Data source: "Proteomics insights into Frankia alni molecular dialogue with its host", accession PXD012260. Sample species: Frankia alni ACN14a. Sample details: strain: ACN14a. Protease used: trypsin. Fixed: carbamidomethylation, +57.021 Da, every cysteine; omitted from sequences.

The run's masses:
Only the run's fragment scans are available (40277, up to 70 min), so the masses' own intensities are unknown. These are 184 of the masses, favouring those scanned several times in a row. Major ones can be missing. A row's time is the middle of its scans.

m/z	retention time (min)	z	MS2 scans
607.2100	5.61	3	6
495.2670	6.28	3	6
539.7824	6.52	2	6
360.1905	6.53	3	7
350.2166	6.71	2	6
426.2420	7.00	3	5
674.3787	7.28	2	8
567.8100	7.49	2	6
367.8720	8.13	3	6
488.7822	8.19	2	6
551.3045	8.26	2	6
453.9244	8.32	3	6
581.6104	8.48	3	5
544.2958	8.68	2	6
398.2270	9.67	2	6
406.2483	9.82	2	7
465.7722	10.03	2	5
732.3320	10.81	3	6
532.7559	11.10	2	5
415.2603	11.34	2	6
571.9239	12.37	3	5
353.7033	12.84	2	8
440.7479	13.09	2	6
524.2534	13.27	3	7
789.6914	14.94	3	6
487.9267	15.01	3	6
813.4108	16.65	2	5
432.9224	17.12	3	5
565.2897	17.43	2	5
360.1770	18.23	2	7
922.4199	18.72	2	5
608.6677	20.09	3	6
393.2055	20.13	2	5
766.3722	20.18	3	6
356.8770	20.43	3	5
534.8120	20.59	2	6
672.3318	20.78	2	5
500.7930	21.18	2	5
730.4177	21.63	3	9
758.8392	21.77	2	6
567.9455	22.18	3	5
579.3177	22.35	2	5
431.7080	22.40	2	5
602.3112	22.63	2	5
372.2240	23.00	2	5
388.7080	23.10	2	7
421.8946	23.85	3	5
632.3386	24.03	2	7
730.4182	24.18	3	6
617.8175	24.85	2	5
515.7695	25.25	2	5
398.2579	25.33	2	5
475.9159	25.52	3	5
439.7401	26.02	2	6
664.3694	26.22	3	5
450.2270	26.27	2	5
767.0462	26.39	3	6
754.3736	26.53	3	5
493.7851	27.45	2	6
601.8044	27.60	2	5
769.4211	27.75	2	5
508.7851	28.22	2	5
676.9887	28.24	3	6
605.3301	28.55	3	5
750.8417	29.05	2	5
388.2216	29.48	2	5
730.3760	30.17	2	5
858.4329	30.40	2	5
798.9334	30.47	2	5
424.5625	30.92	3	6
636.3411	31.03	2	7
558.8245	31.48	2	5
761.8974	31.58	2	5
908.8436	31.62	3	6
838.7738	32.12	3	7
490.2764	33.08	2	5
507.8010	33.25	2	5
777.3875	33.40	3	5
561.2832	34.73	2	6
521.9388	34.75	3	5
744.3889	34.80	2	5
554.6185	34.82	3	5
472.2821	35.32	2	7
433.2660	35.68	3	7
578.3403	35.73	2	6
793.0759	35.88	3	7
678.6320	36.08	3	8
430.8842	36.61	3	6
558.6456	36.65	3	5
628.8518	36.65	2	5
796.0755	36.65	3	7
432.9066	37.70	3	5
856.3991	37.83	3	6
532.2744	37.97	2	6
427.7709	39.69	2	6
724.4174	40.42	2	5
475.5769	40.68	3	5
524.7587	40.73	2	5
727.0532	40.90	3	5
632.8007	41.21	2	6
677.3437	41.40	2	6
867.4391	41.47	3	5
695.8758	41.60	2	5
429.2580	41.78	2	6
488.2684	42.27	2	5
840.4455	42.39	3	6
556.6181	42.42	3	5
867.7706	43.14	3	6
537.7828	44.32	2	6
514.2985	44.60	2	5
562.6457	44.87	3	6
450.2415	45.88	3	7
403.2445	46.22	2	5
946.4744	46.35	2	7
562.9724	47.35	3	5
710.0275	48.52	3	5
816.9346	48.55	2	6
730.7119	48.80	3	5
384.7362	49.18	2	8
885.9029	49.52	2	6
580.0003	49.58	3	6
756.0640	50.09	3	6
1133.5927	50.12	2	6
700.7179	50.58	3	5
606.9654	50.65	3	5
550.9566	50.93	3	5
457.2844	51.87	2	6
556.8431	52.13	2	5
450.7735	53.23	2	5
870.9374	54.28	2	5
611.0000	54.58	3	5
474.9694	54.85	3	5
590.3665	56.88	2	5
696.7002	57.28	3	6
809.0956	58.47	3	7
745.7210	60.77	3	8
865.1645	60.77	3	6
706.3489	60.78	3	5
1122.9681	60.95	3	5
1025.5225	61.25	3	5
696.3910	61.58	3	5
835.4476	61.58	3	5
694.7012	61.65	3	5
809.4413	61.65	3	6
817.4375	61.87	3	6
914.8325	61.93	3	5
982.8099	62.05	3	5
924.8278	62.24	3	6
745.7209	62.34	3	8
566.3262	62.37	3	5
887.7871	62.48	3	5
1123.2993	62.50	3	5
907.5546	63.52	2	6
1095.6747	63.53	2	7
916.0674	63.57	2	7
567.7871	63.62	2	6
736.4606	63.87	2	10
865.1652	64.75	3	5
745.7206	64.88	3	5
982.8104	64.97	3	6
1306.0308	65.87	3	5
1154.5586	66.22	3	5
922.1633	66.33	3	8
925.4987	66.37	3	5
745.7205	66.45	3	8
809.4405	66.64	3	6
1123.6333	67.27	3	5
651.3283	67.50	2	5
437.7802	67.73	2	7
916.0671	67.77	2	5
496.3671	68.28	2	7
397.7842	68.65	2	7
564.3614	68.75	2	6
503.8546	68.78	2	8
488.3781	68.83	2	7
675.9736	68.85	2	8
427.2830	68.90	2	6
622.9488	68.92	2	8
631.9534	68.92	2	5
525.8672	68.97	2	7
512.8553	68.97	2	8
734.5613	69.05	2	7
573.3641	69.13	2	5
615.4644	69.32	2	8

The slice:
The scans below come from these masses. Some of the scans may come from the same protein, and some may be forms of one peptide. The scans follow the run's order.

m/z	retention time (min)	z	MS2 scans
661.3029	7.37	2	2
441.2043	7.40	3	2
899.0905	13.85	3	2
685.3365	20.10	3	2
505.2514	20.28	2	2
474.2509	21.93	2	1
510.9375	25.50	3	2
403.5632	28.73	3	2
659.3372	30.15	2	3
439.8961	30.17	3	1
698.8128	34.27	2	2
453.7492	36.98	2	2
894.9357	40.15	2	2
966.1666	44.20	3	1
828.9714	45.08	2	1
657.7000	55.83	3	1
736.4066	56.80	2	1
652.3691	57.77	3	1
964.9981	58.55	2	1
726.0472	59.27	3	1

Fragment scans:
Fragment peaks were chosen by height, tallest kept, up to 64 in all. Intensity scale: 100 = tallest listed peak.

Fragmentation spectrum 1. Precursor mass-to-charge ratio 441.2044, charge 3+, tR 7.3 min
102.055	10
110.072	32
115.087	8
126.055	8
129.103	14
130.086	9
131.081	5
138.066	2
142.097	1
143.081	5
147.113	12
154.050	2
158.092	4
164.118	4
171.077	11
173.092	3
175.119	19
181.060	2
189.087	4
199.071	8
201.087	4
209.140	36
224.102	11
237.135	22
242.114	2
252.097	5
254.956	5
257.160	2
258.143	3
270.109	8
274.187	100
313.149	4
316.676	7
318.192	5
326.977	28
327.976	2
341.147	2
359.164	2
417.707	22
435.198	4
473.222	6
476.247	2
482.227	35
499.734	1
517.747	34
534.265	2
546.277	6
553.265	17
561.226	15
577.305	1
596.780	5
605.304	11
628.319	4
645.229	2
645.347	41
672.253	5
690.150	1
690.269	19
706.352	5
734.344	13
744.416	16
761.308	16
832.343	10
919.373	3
Best match: ESAAESDRSDVR
Confidence in the match: 99%
Source protein: Elongation factor G (FRAAL2131, Q0RNV6)
Ions assigned: 175.119 y1; 274.187 y2; 476.247 y4; 316.676 y5 2+; 417.707 y7 2+; 482.227 y8 2+; 517.747 y9 2+; 553.265 y10 2+; 596.780 y11 2+; 158.092 y1-NH3; 257.160 y2-NH3; 473.222 y8-H2O 2+; 199.071 b2-H2O; 270.109 b3-H2O; 341.147 b4-H2O; 672.253 b7-H2O; 102.055 a1; 189.087 a2; 435.198 parent-H2O 3+; 115.087 internal AA-CO; 143.081 internal AA; 173.092 internal AE-CO; 201.087 internal AE

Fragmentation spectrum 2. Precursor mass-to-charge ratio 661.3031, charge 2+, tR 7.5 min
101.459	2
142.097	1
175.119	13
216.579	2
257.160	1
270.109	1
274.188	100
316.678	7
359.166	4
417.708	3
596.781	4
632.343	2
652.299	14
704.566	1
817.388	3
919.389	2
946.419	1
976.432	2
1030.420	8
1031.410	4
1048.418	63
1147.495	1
The same neutral mass as scan 1, in a different charge state and at about the same time. Shared peaks include scan 1's y1, y2, y7 2+ and y11 2+.
Best match: ESAAESDRSDVR
Confidence in the match: 90%
Source protein: Elongation factor G (FRAAL2131, Q0RNV6)
Ions assigned: 175.119 y1; 274.188 y2; 632.343 y5; 417.708 y7 2+; 596.781 y11 2+; 1048.418 b10; 1147.495 b11; 257.160 y2-NH3; 817.388 y7-NH3; 946.419 y8-NH3; 270.109 b3-H2O; 652.299 parent-H2O 2+; 359.166 internal SDR

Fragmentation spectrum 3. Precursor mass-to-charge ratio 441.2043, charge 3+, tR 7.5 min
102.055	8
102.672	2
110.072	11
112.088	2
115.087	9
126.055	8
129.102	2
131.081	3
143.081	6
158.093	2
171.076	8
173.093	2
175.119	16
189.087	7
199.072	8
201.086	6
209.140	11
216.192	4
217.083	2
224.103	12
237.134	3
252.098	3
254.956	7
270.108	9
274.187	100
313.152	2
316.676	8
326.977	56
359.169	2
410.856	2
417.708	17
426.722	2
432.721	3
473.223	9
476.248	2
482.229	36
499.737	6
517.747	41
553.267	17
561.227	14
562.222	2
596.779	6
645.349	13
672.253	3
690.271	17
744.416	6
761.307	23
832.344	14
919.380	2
Same precursor as scan 1 and at about the same time. Recurring here: that scan's y2, y4, y5 2+, y7 2+, y8 2+, y9 2+, y10 2+ and y11 2+.
Best match: ESAAESDRSDVR
Confidence in the match: 99%
Source protein: Elongation factor G (FRAAL2131, Q0RNV6)
Ions assigned: 175.119 y1; 274.187 y2; 476.248 y4; 316.676 y5 2+; 417.708 y7 2+; 482.229 y8 2+; 517.747 y9 2+; 553.267 y10 2+; 596.779 y11 2+; 217.083 b2; 158.093 y1-NH3; 473.223 y8-H2O 2+; 199.072 b2-H2O; 270.108 b3-H2O; 672.253 b7-H2O; 102.055 a1; 189.087 a2; 115.087 internal AA-CO; 143.081 internal AA; 173.093 internal AE-CO; 201.086 internal AE; 359.169 internal SDR; 112.088 R-NH3 immonium

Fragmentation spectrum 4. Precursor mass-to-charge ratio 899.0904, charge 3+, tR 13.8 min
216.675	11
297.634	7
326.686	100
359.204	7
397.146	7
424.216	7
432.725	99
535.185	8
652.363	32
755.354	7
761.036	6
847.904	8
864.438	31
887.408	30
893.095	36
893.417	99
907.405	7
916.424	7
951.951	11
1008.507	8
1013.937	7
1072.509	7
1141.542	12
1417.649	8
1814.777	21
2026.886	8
Best match: QNGDHQLAHTSYVGHADPDHRPSR
Confidence in the match: 90%
Source protein: Elongation factor G (FRAAL2131, Q0RNV6)
Ions assigned: 359.204 y3; 652.363 y5; 326.686 y5 2+; 864.438 y7; 432.725 y7 2+; 847.904 y15 2+; 951.951 y17 2+; 424.216 y7-NH3 2+; 397.146 b4-H2O; 535.185 b5-NH3; 1814.777 b17-NH3; 907.405 b17-H2O 2+; 2026.886 b19-NH3; 1013.937 b19-NH3 2+; 893.417 parent-NH3 3+

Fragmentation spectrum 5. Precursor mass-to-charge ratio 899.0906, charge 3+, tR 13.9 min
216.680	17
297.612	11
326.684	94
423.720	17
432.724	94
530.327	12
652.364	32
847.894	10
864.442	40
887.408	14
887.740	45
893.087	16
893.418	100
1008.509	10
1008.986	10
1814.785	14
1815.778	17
The same precursor as scan 4 and at about the same time. Shared peaks include scan 4's y5, y5 2+, y7, y7 2+ and y15 2+.
Best match: QNGDHQLAHTSYVGHADPDHRPSR
Confidence in the match: 60%
Source protein: Elongation factor G (FRAAL2131, Q0RNV6), if the peptide is right
Ions assigned: 652.364 y5; 326.684 y5 2+; 864.442 y7; 432.724 y7 2+; 847.894 y15 2+; 423.720 y7-H2O 2+; 1814.785 b17-NH3; 893.087 parent-H2O 3+; 893.418 parent-NH3 3+; 1815.778 b17-NH3 isotope

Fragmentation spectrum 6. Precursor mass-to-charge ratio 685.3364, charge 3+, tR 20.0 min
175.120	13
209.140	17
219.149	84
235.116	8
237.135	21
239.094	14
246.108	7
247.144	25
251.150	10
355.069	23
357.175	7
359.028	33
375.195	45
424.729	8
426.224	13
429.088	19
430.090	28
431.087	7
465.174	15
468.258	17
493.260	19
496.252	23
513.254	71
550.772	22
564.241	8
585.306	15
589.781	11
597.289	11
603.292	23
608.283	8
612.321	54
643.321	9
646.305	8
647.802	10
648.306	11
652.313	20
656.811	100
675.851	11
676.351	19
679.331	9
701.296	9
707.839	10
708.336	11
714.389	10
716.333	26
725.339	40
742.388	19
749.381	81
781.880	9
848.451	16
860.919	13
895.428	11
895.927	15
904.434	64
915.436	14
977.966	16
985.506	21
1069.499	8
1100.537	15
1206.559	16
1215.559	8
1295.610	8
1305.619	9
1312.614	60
Best match: VFSGTLHPDDHVHVSGHGR
Confidence in the match: 99%
Source protein: Elongation factor G (FRAAL2131, Q0RNV6)
Ions assigned: 175.120 y1; 426.224 y4; 513.254 y5; 612.321 y6; 749.381 y7; 375.195 y7 2+; 848.451 y8; 424.729 y8 2+; 985.506 y9; 493.260 y9 2+; 1100.537 y10; 550.772 y10 2+; 1215.559 y11; 608.283 y11 2+; 1312.614 y12; 656.811 y12 2+; 725.339 y13 2+; 781.880 y14 2+; 860.919 y16 2+; 904.434 y17 2+; 603.292 y17 3+; 977.966 y18 2+; 652.313 y18 3+; 247.144 b2; 742.388 b7; 1069.499 b10; 1206.559 b11; 1305.619 b12; 647.802 y12-H2O 2+; 648.306 y12-NH3 2+; 716.333 y13-H2O 2+; 895.428 y17-H2O 2+; 895.927 y17-NH3 2+; 219.149 a2; 714.389 a7; 679.331 parent-H2O 3+; 209.140 internal HV-CO; 237.135 internal HV; 246.108 internal SGT; 251.150 internal LH; 465.174 internal HPDD; 564.241 internal PDDHV; 701.296 internal PDDHVH

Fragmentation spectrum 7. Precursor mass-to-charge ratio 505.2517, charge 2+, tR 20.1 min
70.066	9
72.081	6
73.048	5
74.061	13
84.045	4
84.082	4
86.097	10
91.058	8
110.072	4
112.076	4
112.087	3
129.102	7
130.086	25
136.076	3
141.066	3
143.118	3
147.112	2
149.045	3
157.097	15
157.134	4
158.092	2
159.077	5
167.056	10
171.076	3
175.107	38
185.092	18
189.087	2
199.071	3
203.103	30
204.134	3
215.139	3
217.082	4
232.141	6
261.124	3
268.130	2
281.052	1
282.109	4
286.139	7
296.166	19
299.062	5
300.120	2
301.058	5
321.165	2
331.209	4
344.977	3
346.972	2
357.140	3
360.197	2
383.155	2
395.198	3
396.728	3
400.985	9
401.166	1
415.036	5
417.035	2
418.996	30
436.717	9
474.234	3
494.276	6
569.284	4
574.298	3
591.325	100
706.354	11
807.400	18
Best match: TTTDPYVGR
Confidence in the match: 99%
Source protein: Elongation factor G (FRAAL2131, Q0RNV6)
Ions assigned: 232.141 y2; 331.209 y3; 494.276 y4; 591.325 y5; 296.166 y5 2+; 706.354 y6; 807.400 y7; 203.103 b2; 158.092 y1-NH3; 574.298 y5-NH3; 395.198 y7-H2O 2+; 185.092 b2-H2O; 286.139 b3-H2O; 401.166 b4-H2O; 74.061 a1; 175.107 a2; 129.102 internal VG-CO; 157.097 internal VG; 189.087 internal TD-CO; 199.071 internal TD-H2O; 217.082 internal TD; 261.124 internal PY; 70.066 P immonium; 72.081 V immonium; 112.087 R-NH3 immonium; 136.076 Y immonium

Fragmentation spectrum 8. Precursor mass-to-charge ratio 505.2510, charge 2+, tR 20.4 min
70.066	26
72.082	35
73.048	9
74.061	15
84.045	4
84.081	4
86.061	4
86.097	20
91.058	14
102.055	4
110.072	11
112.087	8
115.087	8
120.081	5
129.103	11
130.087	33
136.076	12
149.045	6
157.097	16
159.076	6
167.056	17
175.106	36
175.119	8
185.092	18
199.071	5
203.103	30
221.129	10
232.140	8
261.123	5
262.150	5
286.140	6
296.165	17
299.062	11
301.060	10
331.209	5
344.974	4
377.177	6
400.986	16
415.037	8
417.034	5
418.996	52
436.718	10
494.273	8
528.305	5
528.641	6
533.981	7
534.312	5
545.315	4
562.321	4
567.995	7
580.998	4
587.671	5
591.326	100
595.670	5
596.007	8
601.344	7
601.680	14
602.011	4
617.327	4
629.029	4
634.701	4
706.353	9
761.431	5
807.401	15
Same precursor as scan 7 and at about the same time. The peaks in common include scan 7's b2, y2, y3, y4, y5, y5 2+, y6 and y7.
Best match: TTTDPYVGR
Confidence in the match: 99%
Source protein: Elongation factor G (FRAAL2131, Q0RNV6)
Ions assigned: 175.119 y1; 232.140 y2; 331.209 y3; 494.273 y4; 591.326 y5; 296.165 y5 2+; 706.353 y6; 807.401 y7; 203.103 b2; 185.092 b2-H2O; 286.140 b3-H2O; 74.061 a1; 175.106 a2; 129.103 internal VG-CO; 157.097 internal VG; 261.123 internal PY; 70.066 P immonium; 72.082 V immonium; 112.087 R-NH3 immonium; 136.076 Y immonium

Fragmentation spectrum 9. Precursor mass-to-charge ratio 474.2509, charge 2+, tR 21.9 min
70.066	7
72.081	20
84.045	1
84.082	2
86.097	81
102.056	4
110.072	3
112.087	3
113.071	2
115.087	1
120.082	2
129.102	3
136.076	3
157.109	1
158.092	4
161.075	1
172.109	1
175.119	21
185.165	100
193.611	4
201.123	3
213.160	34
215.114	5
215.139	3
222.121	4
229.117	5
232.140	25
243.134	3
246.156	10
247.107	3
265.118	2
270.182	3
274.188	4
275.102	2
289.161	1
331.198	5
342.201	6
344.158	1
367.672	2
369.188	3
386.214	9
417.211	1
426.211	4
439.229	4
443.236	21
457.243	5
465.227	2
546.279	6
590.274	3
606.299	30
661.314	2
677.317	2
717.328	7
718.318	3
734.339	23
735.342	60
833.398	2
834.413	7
Best match: IVEYGPGGR
Confidence in the match: 99%
Source protein: Elongation factor G (FRAAL2131, Q0RNV6)
Ions assigned: 175.119 y1; 232.140 y2; 289.161 y3; 386.214 y4; 193.611 y4 2+; 443.236 y5; 222.121 y5 2+; 606.299 y6; 735.342 y7; 834.413 y8; 213.160 b2; 342.201 b3; 157.109 y1-H2O; 158.092 y1-NH3; 215.114 y2-NH3; 369.188 y4-NH3; 426.211 y5-NH3; 717.328 y7-H2O; 718.318 y7-NH3; 185.165 a2; 201.123 internal VE-CO; 229.117 internal VE; 70.066 P immonium; 72.081 V immonium; 84.045 E-H2O immonium; 86.097 L/I immonium; 102.056 E immonium; 112.087 R-NH3 immonium; 136.076 Y immonium

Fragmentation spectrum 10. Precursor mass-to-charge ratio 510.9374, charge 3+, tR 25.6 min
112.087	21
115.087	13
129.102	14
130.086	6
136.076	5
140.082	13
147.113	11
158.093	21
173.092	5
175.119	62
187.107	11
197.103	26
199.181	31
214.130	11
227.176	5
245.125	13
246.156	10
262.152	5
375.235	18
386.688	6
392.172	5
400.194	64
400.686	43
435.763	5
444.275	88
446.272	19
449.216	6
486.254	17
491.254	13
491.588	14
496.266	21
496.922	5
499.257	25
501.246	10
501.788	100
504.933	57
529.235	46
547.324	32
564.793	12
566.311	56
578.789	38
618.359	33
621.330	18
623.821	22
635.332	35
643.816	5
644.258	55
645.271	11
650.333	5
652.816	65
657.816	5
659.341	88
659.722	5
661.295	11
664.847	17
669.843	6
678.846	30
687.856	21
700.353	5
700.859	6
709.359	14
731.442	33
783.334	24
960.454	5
Best match: GRADEDRLATALSR
Confidence in the match: 99%
Source protein: Elongation factor G (FRAAL2131, Q0RNV6)
Ions assigned: 175.119 y1; 262.152 y2; 375.235 y3; 446.272 y4; 547.324 y5; 618.359 y6; 731.442 y7; 444.275 y8 2+; 501.788 y9 2+; 566.311 y10 2+; 623.821 y11 2+; 659.341 y12 2+; 214.130 b2; 400.194 b4; 529.235 b5; 644.258 b6; 400.686 b7 2+; 578.789 b11 2+; 635.332 b12 2+; 678.846 b13 2+; 158.093 y1-NH3; 245.125 y2-NH3; 435.763 y8-NH3 2+; 650.333 y12-H2O 2+; 197.103 b2-NH3; 783.334 b7-NH3; 392.172 b7-NH3 2+; 669.843 b13-H2O 2+; 504.933 parent-H2O 3+; 173.092 internal AT; 112.087 R-NH3 immonium

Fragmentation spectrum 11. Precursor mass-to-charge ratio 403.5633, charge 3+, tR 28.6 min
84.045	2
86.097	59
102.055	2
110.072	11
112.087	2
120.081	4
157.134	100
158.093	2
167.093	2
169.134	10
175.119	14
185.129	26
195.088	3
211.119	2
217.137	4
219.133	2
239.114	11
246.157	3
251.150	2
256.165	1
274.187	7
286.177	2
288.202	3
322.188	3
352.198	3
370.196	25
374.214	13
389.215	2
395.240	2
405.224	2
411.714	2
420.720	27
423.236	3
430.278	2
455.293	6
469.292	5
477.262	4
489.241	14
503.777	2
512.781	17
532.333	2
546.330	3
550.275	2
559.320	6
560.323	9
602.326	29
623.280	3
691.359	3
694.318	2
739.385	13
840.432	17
Best match: AIAITHLDQAR
Confidence in the match: 99%
Source protein: Elongation factor G (FRAAL2131, Q0RNV6)
Ions assigned: 175.119 y1; 246.157 y2; 374.214 y3; 489.241 y4; 602.326 y5; 739.385 y6; 370.196 y6 2+; 840.432 y7; 420.720 y7 2+; 477.262 y8 2+; 512.781 y9 2+; 185.129 b2; 256.165 b3; 158.093 y1-NH3; 411.714 y7-H2O 2+; 503.777 y9-H2O 2+; 560.323 y10-H2O 2+; 157.134 a2; 211.119 internal TH-CO; 239.114 internal TH; 251.150 internal HL; 286.177 internal AIT; 352.198 internal ITH; 423.236 internal AITH; 84.045 Q-NH3 immonium; 86.097 L/I immonium; 110.072 H immonium; 112.087 R-NH3 immonium

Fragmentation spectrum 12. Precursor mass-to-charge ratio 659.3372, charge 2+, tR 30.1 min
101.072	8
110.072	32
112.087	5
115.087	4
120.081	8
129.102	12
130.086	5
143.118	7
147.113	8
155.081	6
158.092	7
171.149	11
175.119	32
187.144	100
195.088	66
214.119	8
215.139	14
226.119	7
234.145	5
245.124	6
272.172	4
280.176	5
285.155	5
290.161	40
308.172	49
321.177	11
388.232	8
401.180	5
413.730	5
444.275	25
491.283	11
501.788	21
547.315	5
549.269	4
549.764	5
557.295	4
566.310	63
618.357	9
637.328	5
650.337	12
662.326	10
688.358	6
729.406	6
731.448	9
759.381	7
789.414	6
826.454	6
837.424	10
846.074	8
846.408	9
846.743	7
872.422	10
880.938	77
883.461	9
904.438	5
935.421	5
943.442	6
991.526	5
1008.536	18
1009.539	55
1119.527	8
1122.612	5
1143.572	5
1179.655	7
Against scan 10, the neutral mass is about 213.13 Da lighter. Recurring here: that scan's y1, y5, y6, y7, y8 2+, y9 2+ and y10 2+.
Best match: ADEDRLATALSR
Confidence in the match: 90%
Source protein: Elongation factor G (FRAAL2131, Q0RNV6)
Ions assigned: 175.119 y1; 547.315 y5; 618.357 y6; 731.448 y7; 444.275 y8 2+; 501.788 y9 2+; 566.310 y10 2+; 872.422 b8; 943.442 b9; 1143.572 b11; 158.092 y1-NH3; 245.124 y2-NH3; 557.295 y10-H2O 2+; 650.337 parent-H2O 2+; 401.180 internal EDR; 112.087 R-NH3 immonium

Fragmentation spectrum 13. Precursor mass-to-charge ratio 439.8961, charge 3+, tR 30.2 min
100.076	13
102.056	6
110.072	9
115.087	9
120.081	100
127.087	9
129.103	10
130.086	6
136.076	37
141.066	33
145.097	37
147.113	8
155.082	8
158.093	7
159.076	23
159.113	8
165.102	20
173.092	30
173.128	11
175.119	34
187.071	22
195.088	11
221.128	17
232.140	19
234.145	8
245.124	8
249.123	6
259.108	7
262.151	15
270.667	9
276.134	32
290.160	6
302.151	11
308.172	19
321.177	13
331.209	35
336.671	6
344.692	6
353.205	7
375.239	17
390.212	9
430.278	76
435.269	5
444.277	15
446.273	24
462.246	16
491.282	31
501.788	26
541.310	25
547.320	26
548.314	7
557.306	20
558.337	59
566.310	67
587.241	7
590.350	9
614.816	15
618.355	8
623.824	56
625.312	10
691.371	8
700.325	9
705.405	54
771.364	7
Same neutral mass as scan 12, in a different charge state and at about the same time. Shared peaks include that scan's y1, y5, y6, y8 2+, y9 2+ and y10 2+.
Best match: ADEDRLATALSR
Confidence in the match: 99%
Source protein: Elongation factor G (FRAAL2131, Q0RNV6)
Ions assigned: 175.119 y1; 262.151 y2; 375.239 y3; 446.273 y4; 547.320 y5; 618.355 y6; 444.277 y8 2+; 501.788 y9 2+; 566.310 y10 2+; 623.824 y11 2+; 187.071 b2; 587.241 b5; 700.325 b6; 771.364 b7; 158.093 y1-NH3; 245.124 y2-NH3; 435.269 y8-H2O 2+; 557.306 y10-H2O 2+; 614.816 y11-H2O 2+; 159.076 a2; 102.056 E immonium
Apparently also in the isolation window: HGIPGYTVGISSK/3 at m/z 439.24, with 147.113 y1; 195.088 b2; 234.145 y2; 308.172 b3; 321.177 y3; 462.246 b5; 491.282 y5; 590.350 y6; 625.312 b6

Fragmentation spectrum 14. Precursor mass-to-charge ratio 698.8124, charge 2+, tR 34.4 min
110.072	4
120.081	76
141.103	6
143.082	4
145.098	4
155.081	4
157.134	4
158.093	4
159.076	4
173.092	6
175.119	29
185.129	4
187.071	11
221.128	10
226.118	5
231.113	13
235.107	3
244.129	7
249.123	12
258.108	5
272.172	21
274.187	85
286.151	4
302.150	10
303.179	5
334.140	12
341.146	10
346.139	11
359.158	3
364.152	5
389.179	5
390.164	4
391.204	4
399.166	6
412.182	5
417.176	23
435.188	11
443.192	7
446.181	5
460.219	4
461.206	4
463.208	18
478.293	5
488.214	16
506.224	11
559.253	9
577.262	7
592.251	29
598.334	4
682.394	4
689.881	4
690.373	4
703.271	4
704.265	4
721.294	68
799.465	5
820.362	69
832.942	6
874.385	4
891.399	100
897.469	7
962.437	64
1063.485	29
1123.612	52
Best match: ADFTAAVEECQR
Confidence in the match: 99%
Source protein: Elongation factor G (FRAAL2131, Q0RNV6)
Ions assigned: 175.119 y1; 303.179 y2; 463.208 y3; 592.251 y4; 721.294 y5; 820.362 y6; 891.399 y7; 962.437 y8; 1063.485 y9; 187.071 b2; 334.140 b3; 435.188 b4; 506.224 b5; 577.262 b6; 158.093 y1-NH3; 286.151 y2-NH3; 446.181 y3-NH3; 704.265 y5-NH3; 417.176 b4-H2O; 488.214 b5-H2O; 559.253 b6-H2O; 159.076 a2; 143.082 internal AA; 145.098 internal TA-CO; 155.081 internal TA-H2O; 173.092 internal TA; 221.128 internal FT-CO; 226.118 internal TAA-H2O; 231.113 internal FT-H2O; 244.129 internal TAA; 249.123 internal FT; 346.139 internal DFT-H2O; 364.152 internal DFT; 120.081 F immonium

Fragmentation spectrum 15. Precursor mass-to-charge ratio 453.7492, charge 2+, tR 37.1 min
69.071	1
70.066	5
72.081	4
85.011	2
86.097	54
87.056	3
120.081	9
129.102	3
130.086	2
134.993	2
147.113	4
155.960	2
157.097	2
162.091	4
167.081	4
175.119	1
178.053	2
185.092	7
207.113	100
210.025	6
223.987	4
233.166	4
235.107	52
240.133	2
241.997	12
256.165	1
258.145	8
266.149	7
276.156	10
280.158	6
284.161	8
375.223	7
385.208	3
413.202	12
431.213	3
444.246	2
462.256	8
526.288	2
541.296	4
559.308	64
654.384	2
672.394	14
Best match: SFIPSVEK
Confidence in the match: 99%
Source protein: Elongation factor G (FRAAL2131, Q0RNV6)
Ions assigned: 147.113 y1; 276.156 y2; 375.223 y3; 462.256 y4; 559.308 y5; 280.158 y5 2+; 672.394 y6; 235.107 b2; 129.102 y1-H2O; 130.086 y1-NH3; 258.145 y2-H2O; 444.246 y4-H2O; 541.296 y5-H2O; 654.384 y6-H2O; 207.113 a2; 157.097 internal PS-CO; 167.081 internal PS-H2O; 185.092 internal PS; 266.149 internal PSV-H2O; 284.161 internal PSV; 413.202 internal PSVE; 70.066 P immonium; 72.081 V immonium; 86.097 L/I immonium; 120.081 F immonium

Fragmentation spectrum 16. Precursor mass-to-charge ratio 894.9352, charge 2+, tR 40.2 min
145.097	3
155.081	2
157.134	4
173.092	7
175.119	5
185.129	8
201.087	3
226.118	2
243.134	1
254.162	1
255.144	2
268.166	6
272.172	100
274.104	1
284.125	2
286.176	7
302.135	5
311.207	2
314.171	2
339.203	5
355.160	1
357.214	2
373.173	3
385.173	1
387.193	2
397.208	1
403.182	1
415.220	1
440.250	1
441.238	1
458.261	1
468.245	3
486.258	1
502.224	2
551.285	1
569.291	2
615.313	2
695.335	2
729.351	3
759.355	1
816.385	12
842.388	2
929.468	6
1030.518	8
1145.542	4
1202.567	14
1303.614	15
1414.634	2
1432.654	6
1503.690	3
Best match: LATAETGDTLSNLDDPR
Confidence in the match: 99%
Source protein: Elongation factor G (FRAAL2131, Q0RNV6)
Ions assigned: 175.119 y1; 272.172 y2; 502.224 y4; 615.313 y5; 729.351 y6; 816.385 y7; 929.468 y8; 1030.518 y9; 1145.542 y10; 1202.567 y11; 1303.614 y12; 1432.654 y13; 1503.690 y14; 185.129 b2; 286.176 b3; 357.214 b4; 486.258 b5; 759.355 b8; 254.162 y2-H2O; 255.144 y2-NH3; 1414.634 y13-H2O; 268.166 b3-H2O; 339.203 b4-H2O; 468.245 b5-H2O; 569.291 b6-H2O; 842.388 b9-H2O; 157.134 a2; 458.261 a5; 145.097 internal AT-CO; 155.081 internal AT-H2O; 173.092 internal AT; 201.087 internal AE; 274.104 internal TGD; 284.125 internal TAE-H2O; 302.135 internal TAE; 373.173 internal ATAE; 403.182 internal TAET

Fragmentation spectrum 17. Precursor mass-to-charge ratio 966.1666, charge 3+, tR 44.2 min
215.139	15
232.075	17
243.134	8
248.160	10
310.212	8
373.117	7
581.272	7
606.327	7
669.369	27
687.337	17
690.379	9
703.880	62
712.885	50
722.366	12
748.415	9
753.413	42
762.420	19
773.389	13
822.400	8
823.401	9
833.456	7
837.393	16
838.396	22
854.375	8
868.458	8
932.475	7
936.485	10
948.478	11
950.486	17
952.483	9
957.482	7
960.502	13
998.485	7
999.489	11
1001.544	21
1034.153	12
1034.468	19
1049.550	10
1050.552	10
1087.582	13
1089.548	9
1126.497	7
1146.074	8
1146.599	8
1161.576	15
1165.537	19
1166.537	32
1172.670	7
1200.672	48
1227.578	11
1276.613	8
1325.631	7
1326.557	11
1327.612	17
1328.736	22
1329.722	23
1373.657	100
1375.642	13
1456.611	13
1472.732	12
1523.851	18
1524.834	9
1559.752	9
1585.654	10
Best match: VGALSRPYGSVLHSVPDCPAGGICVVTK
Confidence in the match: 90%
Source protein: Elongation factor G (FRAAL2131, Q0RNV6)
Ions assigned: 248.160 y2; 606.327 y5; 833.456 y8; 1001.544 y10; 1161.576 y11; 1276.613 y12; 1373.657 y13; 687.337 y13 2+; 1472.732 y14; 1559.752 y15; 1087.582 b11; 1200.672 b12; 669.369 b13 2+; 712.885 b14 2+; 1523.851 b15; 762.420 b15 2+; 868.458 b17 2+; 948.478 b18 2+; 1089.548 b22 2+; 1146.074 b23 2+; 215.139 y4-NH3 2+; 703.880 b14-H2O 2+; 753.413 b15-H2O 2+; 960.502 parent-NH3 3+; 373.117 internal PDC

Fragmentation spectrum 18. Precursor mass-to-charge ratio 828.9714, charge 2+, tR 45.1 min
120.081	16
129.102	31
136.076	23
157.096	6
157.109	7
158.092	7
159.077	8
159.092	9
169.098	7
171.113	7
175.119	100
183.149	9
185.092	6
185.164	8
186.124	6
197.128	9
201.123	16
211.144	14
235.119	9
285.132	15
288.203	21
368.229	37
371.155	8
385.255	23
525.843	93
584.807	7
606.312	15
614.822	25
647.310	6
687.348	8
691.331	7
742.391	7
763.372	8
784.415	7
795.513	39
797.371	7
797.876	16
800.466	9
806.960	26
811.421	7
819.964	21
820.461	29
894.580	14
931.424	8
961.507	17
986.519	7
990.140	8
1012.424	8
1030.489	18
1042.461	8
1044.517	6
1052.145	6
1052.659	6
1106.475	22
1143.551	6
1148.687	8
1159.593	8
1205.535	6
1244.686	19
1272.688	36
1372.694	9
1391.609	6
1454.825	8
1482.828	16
Best match: YGATVDRVPTVIPLR
Confidence in the match: 99%
Source protein: Elongation factor G (FRAAL2131, Q0RNV6)
Ions assigned: 175.119 y1; 288.203 y2; 385.255 y3; 795.513 y7; 894.580 y8; 525.843 y9 2+; 763.372 b7; 1272.688 b12; 1482.828 b14; 157.109 y1-H2O; 158.092 y1-NH3; 368.229 y3-NH3; 1148.687 y10-NH3; 819.964 parent-H2O 2+; 820.461 parent-NH3 2+; 183.149 internal IP-CO; 197.128 internal VP; 201.123 internal TV; 211.144 internal IP; 136.076 Y immonium

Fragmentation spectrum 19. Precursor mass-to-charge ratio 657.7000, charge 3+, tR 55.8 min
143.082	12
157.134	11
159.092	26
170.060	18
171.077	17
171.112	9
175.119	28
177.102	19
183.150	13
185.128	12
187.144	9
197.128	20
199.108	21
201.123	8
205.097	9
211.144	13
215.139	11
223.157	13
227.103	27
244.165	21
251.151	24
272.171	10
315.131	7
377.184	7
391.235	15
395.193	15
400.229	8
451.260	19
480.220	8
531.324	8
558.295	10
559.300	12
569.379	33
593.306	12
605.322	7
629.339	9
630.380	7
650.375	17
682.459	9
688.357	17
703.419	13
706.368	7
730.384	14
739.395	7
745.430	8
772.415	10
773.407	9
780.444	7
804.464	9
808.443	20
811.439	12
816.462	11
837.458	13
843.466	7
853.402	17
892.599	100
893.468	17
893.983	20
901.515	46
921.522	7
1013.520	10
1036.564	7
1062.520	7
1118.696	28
Best match: HLPAWTM(ox)PEPLLPIAIR
Confidence in the match: 99%
Source protein: Elongation factor G (FRAAL2131, Q0RNV6)
Ions assigned: 175.119 y1; 569.379 y5; 682.459 y6; 892.599 y8; 1118.696 y10; 251.151 b2; 605.322 b5; 706.368 b6; 853.402 b7; 688.357 b6-H2O; 223.157 a2; 159.092 W immonium

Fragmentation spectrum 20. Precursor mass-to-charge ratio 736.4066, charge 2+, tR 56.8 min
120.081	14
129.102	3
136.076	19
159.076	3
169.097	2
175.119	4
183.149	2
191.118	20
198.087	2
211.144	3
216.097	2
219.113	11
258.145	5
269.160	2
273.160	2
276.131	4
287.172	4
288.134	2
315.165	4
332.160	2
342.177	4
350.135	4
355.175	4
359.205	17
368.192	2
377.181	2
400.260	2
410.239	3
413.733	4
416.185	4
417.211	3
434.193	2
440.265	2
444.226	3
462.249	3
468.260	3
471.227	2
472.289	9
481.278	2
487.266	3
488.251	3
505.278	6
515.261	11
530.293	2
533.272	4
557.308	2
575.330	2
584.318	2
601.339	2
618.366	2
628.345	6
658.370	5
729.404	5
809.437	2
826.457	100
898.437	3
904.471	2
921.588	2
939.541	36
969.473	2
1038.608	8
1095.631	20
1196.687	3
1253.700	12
Best match: AFGTGVLPAWLPSR
Confidence in the match: 99%
Source protein: Elongation factor G (FRAAL2131, Q0RNV6)
Ions assigned: 175.119 y1; 359.205 y3; 472.289 y4; 658.370 y5; 729.404 y6; 826.457 y7; 413.733 y7 2+; 939.541 y8; 1038.608 y9; 1095.631 y10; 1196.687 y11; 1253.700 y12; 219.113 b2; 276.131 b3; 377.181 b4; 533.272 b6; 342.177 y3-NH3; 809.437 y7-NH3; 515.261 b6-H2O; 628.345 b7-H2O; 191.118 a2; 505.278 a6; 159.076 internal GT; 169.097 internal PA; 183.149 internal LP-CO; 198.087 internal GTG-H2O; 211.144 internal LP; 216.097 internal GTG; 258.145 internal TGV; 315.165 internal GTGV; 355.175 internal PAW; 468.260 internal LPAW; 120.081 F immonium

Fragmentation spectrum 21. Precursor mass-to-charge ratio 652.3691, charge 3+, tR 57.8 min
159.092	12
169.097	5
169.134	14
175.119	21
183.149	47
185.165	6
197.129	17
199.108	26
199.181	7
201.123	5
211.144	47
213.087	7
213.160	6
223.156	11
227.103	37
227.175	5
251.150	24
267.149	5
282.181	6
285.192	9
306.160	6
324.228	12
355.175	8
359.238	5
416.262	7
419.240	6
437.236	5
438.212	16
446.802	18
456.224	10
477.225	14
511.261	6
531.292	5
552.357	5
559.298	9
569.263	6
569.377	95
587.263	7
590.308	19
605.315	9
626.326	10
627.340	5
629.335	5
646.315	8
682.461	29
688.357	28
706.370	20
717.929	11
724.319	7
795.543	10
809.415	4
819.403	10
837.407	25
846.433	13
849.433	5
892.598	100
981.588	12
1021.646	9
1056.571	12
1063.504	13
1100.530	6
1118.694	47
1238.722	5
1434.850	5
Against scan 19, the neutral mass is about 15.99 Da lighter. The peaks in common include that scan's b2, b5, b6, y1, y5, y6, y8 and y10. Shifted by that mass: scan 19's b7 to 837.407.
Best match: HLPAWTMPEPLLPIAIR
Confidence in the match: 99%
Source protein: Elongation factor G (FRAAL2131, Q0RNV6)
Ions assigned: 175.119 y1; 359.238 y3; 569.377 y5; 285.192 y5 2+; 682.461 y6; 795.543 y7; 892.598 y8; 446.802 y8 2+; 1021.646 y9; 1118.694 y10; 251.150 b2; 419.240 b4; 605.315 b5; 706.370 b6; 837.407 b7; 1063.504 b9; 688.357 b6-H2O; 819.403 b7-H2O; 223.156 a2; 809.415 a7; 169.097 internal PA; 183.149 internal LP-CO; 199.108 internal PE-CO; 199.181 internal LL-CO; 211.144 internal LP; 227.103 internal PE; 227.175 internal LL; 282.181 internal LPA; 324.228 internal PLL; 355.175 internal PAW; 437.236 internal PEPL; 456.224 internal PAWT; 587.263 internal PAWTM; 159.092 W immonium

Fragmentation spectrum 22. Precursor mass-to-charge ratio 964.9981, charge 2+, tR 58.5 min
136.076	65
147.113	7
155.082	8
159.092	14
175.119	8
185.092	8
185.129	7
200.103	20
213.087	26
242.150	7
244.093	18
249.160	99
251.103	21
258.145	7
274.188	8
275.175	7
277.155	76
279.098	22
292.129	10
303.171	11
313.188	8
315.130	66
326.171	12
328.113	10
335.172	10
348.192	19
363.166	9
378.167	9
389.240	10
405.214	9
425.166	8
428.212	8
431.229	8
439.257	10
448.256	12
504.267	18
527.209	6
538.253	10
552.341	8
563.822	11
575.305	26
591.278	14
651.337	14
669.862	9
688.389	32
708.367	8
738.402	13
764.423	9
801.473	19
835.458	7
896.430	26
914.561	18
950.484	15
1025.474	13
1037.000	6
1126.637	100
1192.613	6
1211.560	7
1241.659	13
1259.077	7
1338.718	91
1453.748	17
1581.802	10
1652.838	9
Best match: YLAGADPDPDLLLADLEK
Confidence in the match: 99%
Source protein: Elongation factor G (FRAAL2131, Q0RNV6)
Ions assigned: 147.113 y1; 389.240 y3; 504.267 y4; 575.305 y5; 688.389 y6; 801.473 y7; 914.561 y8; 1126.637 y10; 563.822 y10 2+; 1241.659 y11; 1338.718 y12; 669.862 y12 2+; 1453.748 y13; 1581.802 y15; 1652.838 y16; 277.155 b2; 348.192 b3; 405.214 b4; 591.278 b6; 258.145 y2-H2O; 249.160 a2; 185.092 internal DP-CO; 185.129 internal LA; 200.103 internal AGA; 213.087 internal DP; 242.150 internal LAG; 244.093 internal GAD; 313.188 internal LAGA; 315.130 internal AGAD; 326.171 internal PDL; 328.113 internal DPD; 425.166 internal DPDP; 439.257 internal PDLL; 538.253 internal PDPDL; 552.341 internal PDLLL; 651.337 internal PDPDLL; 136.076 Y immonium

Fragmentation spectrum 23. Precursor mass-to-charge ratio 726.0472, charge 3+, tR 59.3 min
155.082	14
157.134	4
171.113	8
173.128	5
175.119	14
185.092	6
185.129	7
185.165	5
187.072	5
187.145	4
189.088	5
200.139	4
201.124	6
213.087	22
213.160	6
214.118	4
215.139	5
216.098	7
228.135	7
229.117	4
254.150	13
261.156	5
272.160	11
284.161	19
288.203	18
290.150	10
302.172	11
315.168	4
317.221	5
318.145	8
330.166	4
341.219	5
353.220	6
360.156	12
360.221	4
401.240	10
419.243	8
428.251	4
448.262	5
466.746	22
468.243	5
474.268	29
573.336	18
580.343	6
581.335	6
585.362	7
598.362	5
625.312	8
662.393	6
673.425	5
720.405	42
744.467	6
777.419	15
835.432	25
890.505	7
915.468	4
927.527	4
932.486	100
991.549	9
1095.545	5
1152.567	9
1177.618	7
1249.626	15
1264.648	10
Best match: GLTVNLLDTPGYPDFVGELR
Confidence in the match: 99%
Source protein: Elongation factor G (FRAAL2131, Q0RNV6)
Ions assigned: 175.119 y1; 288.203 y2; 474.268 y4; 573.336 y5; 720.405 y6; 835.432 y7; 932.486 y8; 466.746 y8 2+; 1095.545 y9; 1152.567 y10; 1249.626 y11; 625.312 y11 2+; 171.113 b2; 272.160 b3; 598.362 b6; 254.150 b3-H2O; 353.220 b4-H2O; 468.243 b5-NH3; 580.343 b6-H2O; 581.335 b6-NH3; 155.082 internal PG; 173.128 internal TV-CO; 185.092 internal PD-CO; 187.072 internal GE; 187.145 internal LT-CO; 200.139 internal NL-CO; 201.124 internal TV; 213.087 internal PD; 214.118 internal VN; 215.139 internal LT; 228.135 internal NL; 229.117 internal LD; 315.168 internal TVN; 318.145 internal PGY; 330.166 internal LDT; 341.219 internal NLL; 360.156 internal PDF; 428.251 internal LTVN

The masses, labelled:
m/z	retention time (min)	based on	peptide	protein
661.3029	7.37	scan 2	ESAAESDRSDVR	Elongation factor G (Q0RNV6)
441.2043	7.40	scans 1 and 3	ESAAESDRSDVR	Elongation factor G (Q0RNV6)
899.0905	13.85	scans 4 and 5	QNGDHQLAHTSYVGHADPDHRPSR	Elongation factor G (Q0RNV6)
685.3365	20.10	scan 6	VFSGTLHPDDHVHVSGHGR	Elongation factor G (Q0RNV6)
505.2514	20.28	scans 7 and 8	TTTDPYVGR	Elongation factor G (Q0RNV6)
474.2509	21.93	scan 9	IVEYGPGGR	Elongation factor G (Q0RNV6)
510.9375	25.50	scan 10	GRADEDRLATALSR	Elongation factor G (Q0RNV6)
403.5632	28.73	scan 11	AIAITHLDQAR	Elongation factor G (Q0RNV6)
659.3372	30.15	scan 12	ADEDRLATALSR	Elongation factor G (Q0RNV6)
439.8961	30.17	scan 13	ADEDRLATALSR	Elongation factor G (Q0RNV6)
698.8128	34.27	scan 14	ADFTAAVEECQR	Elongation factor G (Q0RNV6)
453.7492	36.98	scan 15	SFIPSVEK	Elongation factor G (Q0RNV6)
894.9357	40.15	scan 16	LATAETGDTLSNLDDPR	Elongation factor G (Q0RNV6)
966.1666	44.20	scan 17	VGALSRPYGSVLHSVPDCPAGGICVVTK	Elongation factor G (Q0RNV6)
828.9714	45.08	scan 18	YGATVDRVPTVIPLR	Elongation factor G (Q0RNV6)
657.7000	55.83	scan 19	HLPAWTM(ox)PEPLLPIAIR	Elongation factor G (Q0RNV6)
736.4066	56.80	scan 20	AFGTGVLPAWLPSR	Elongation factor G (Q0RNV6)
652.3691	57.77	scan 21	HLPAWTMPEPLLPIAIR	Elongation factor G (Q0RNV6)
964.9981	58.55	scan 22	YLAGADPDPDLLLADLEK	Elongation factor G (Q0RNV6)
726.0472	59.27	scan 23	GLTVNLLDTPGYPDFVGELR	Elongation factor G (Q0RNV6)

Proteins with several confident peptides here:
- Scans 1, 2, 3, 4, 6, 7, 8, 9, 10, 11, 12, 13, 14, 15, 16, 17, 18, 19, 20, 21, 22 and 23: 17 peptides of Elongation factor G (FRAAL2131, Q0RNV6). These scans cover residues 25-48, 61-80, 118-154, 170-178, 180-191, 216-233, 344-352, 358-376, 390-451, 454-467, 507-521 and 574-581 of its 737 residues. Scan 5 may belong here too.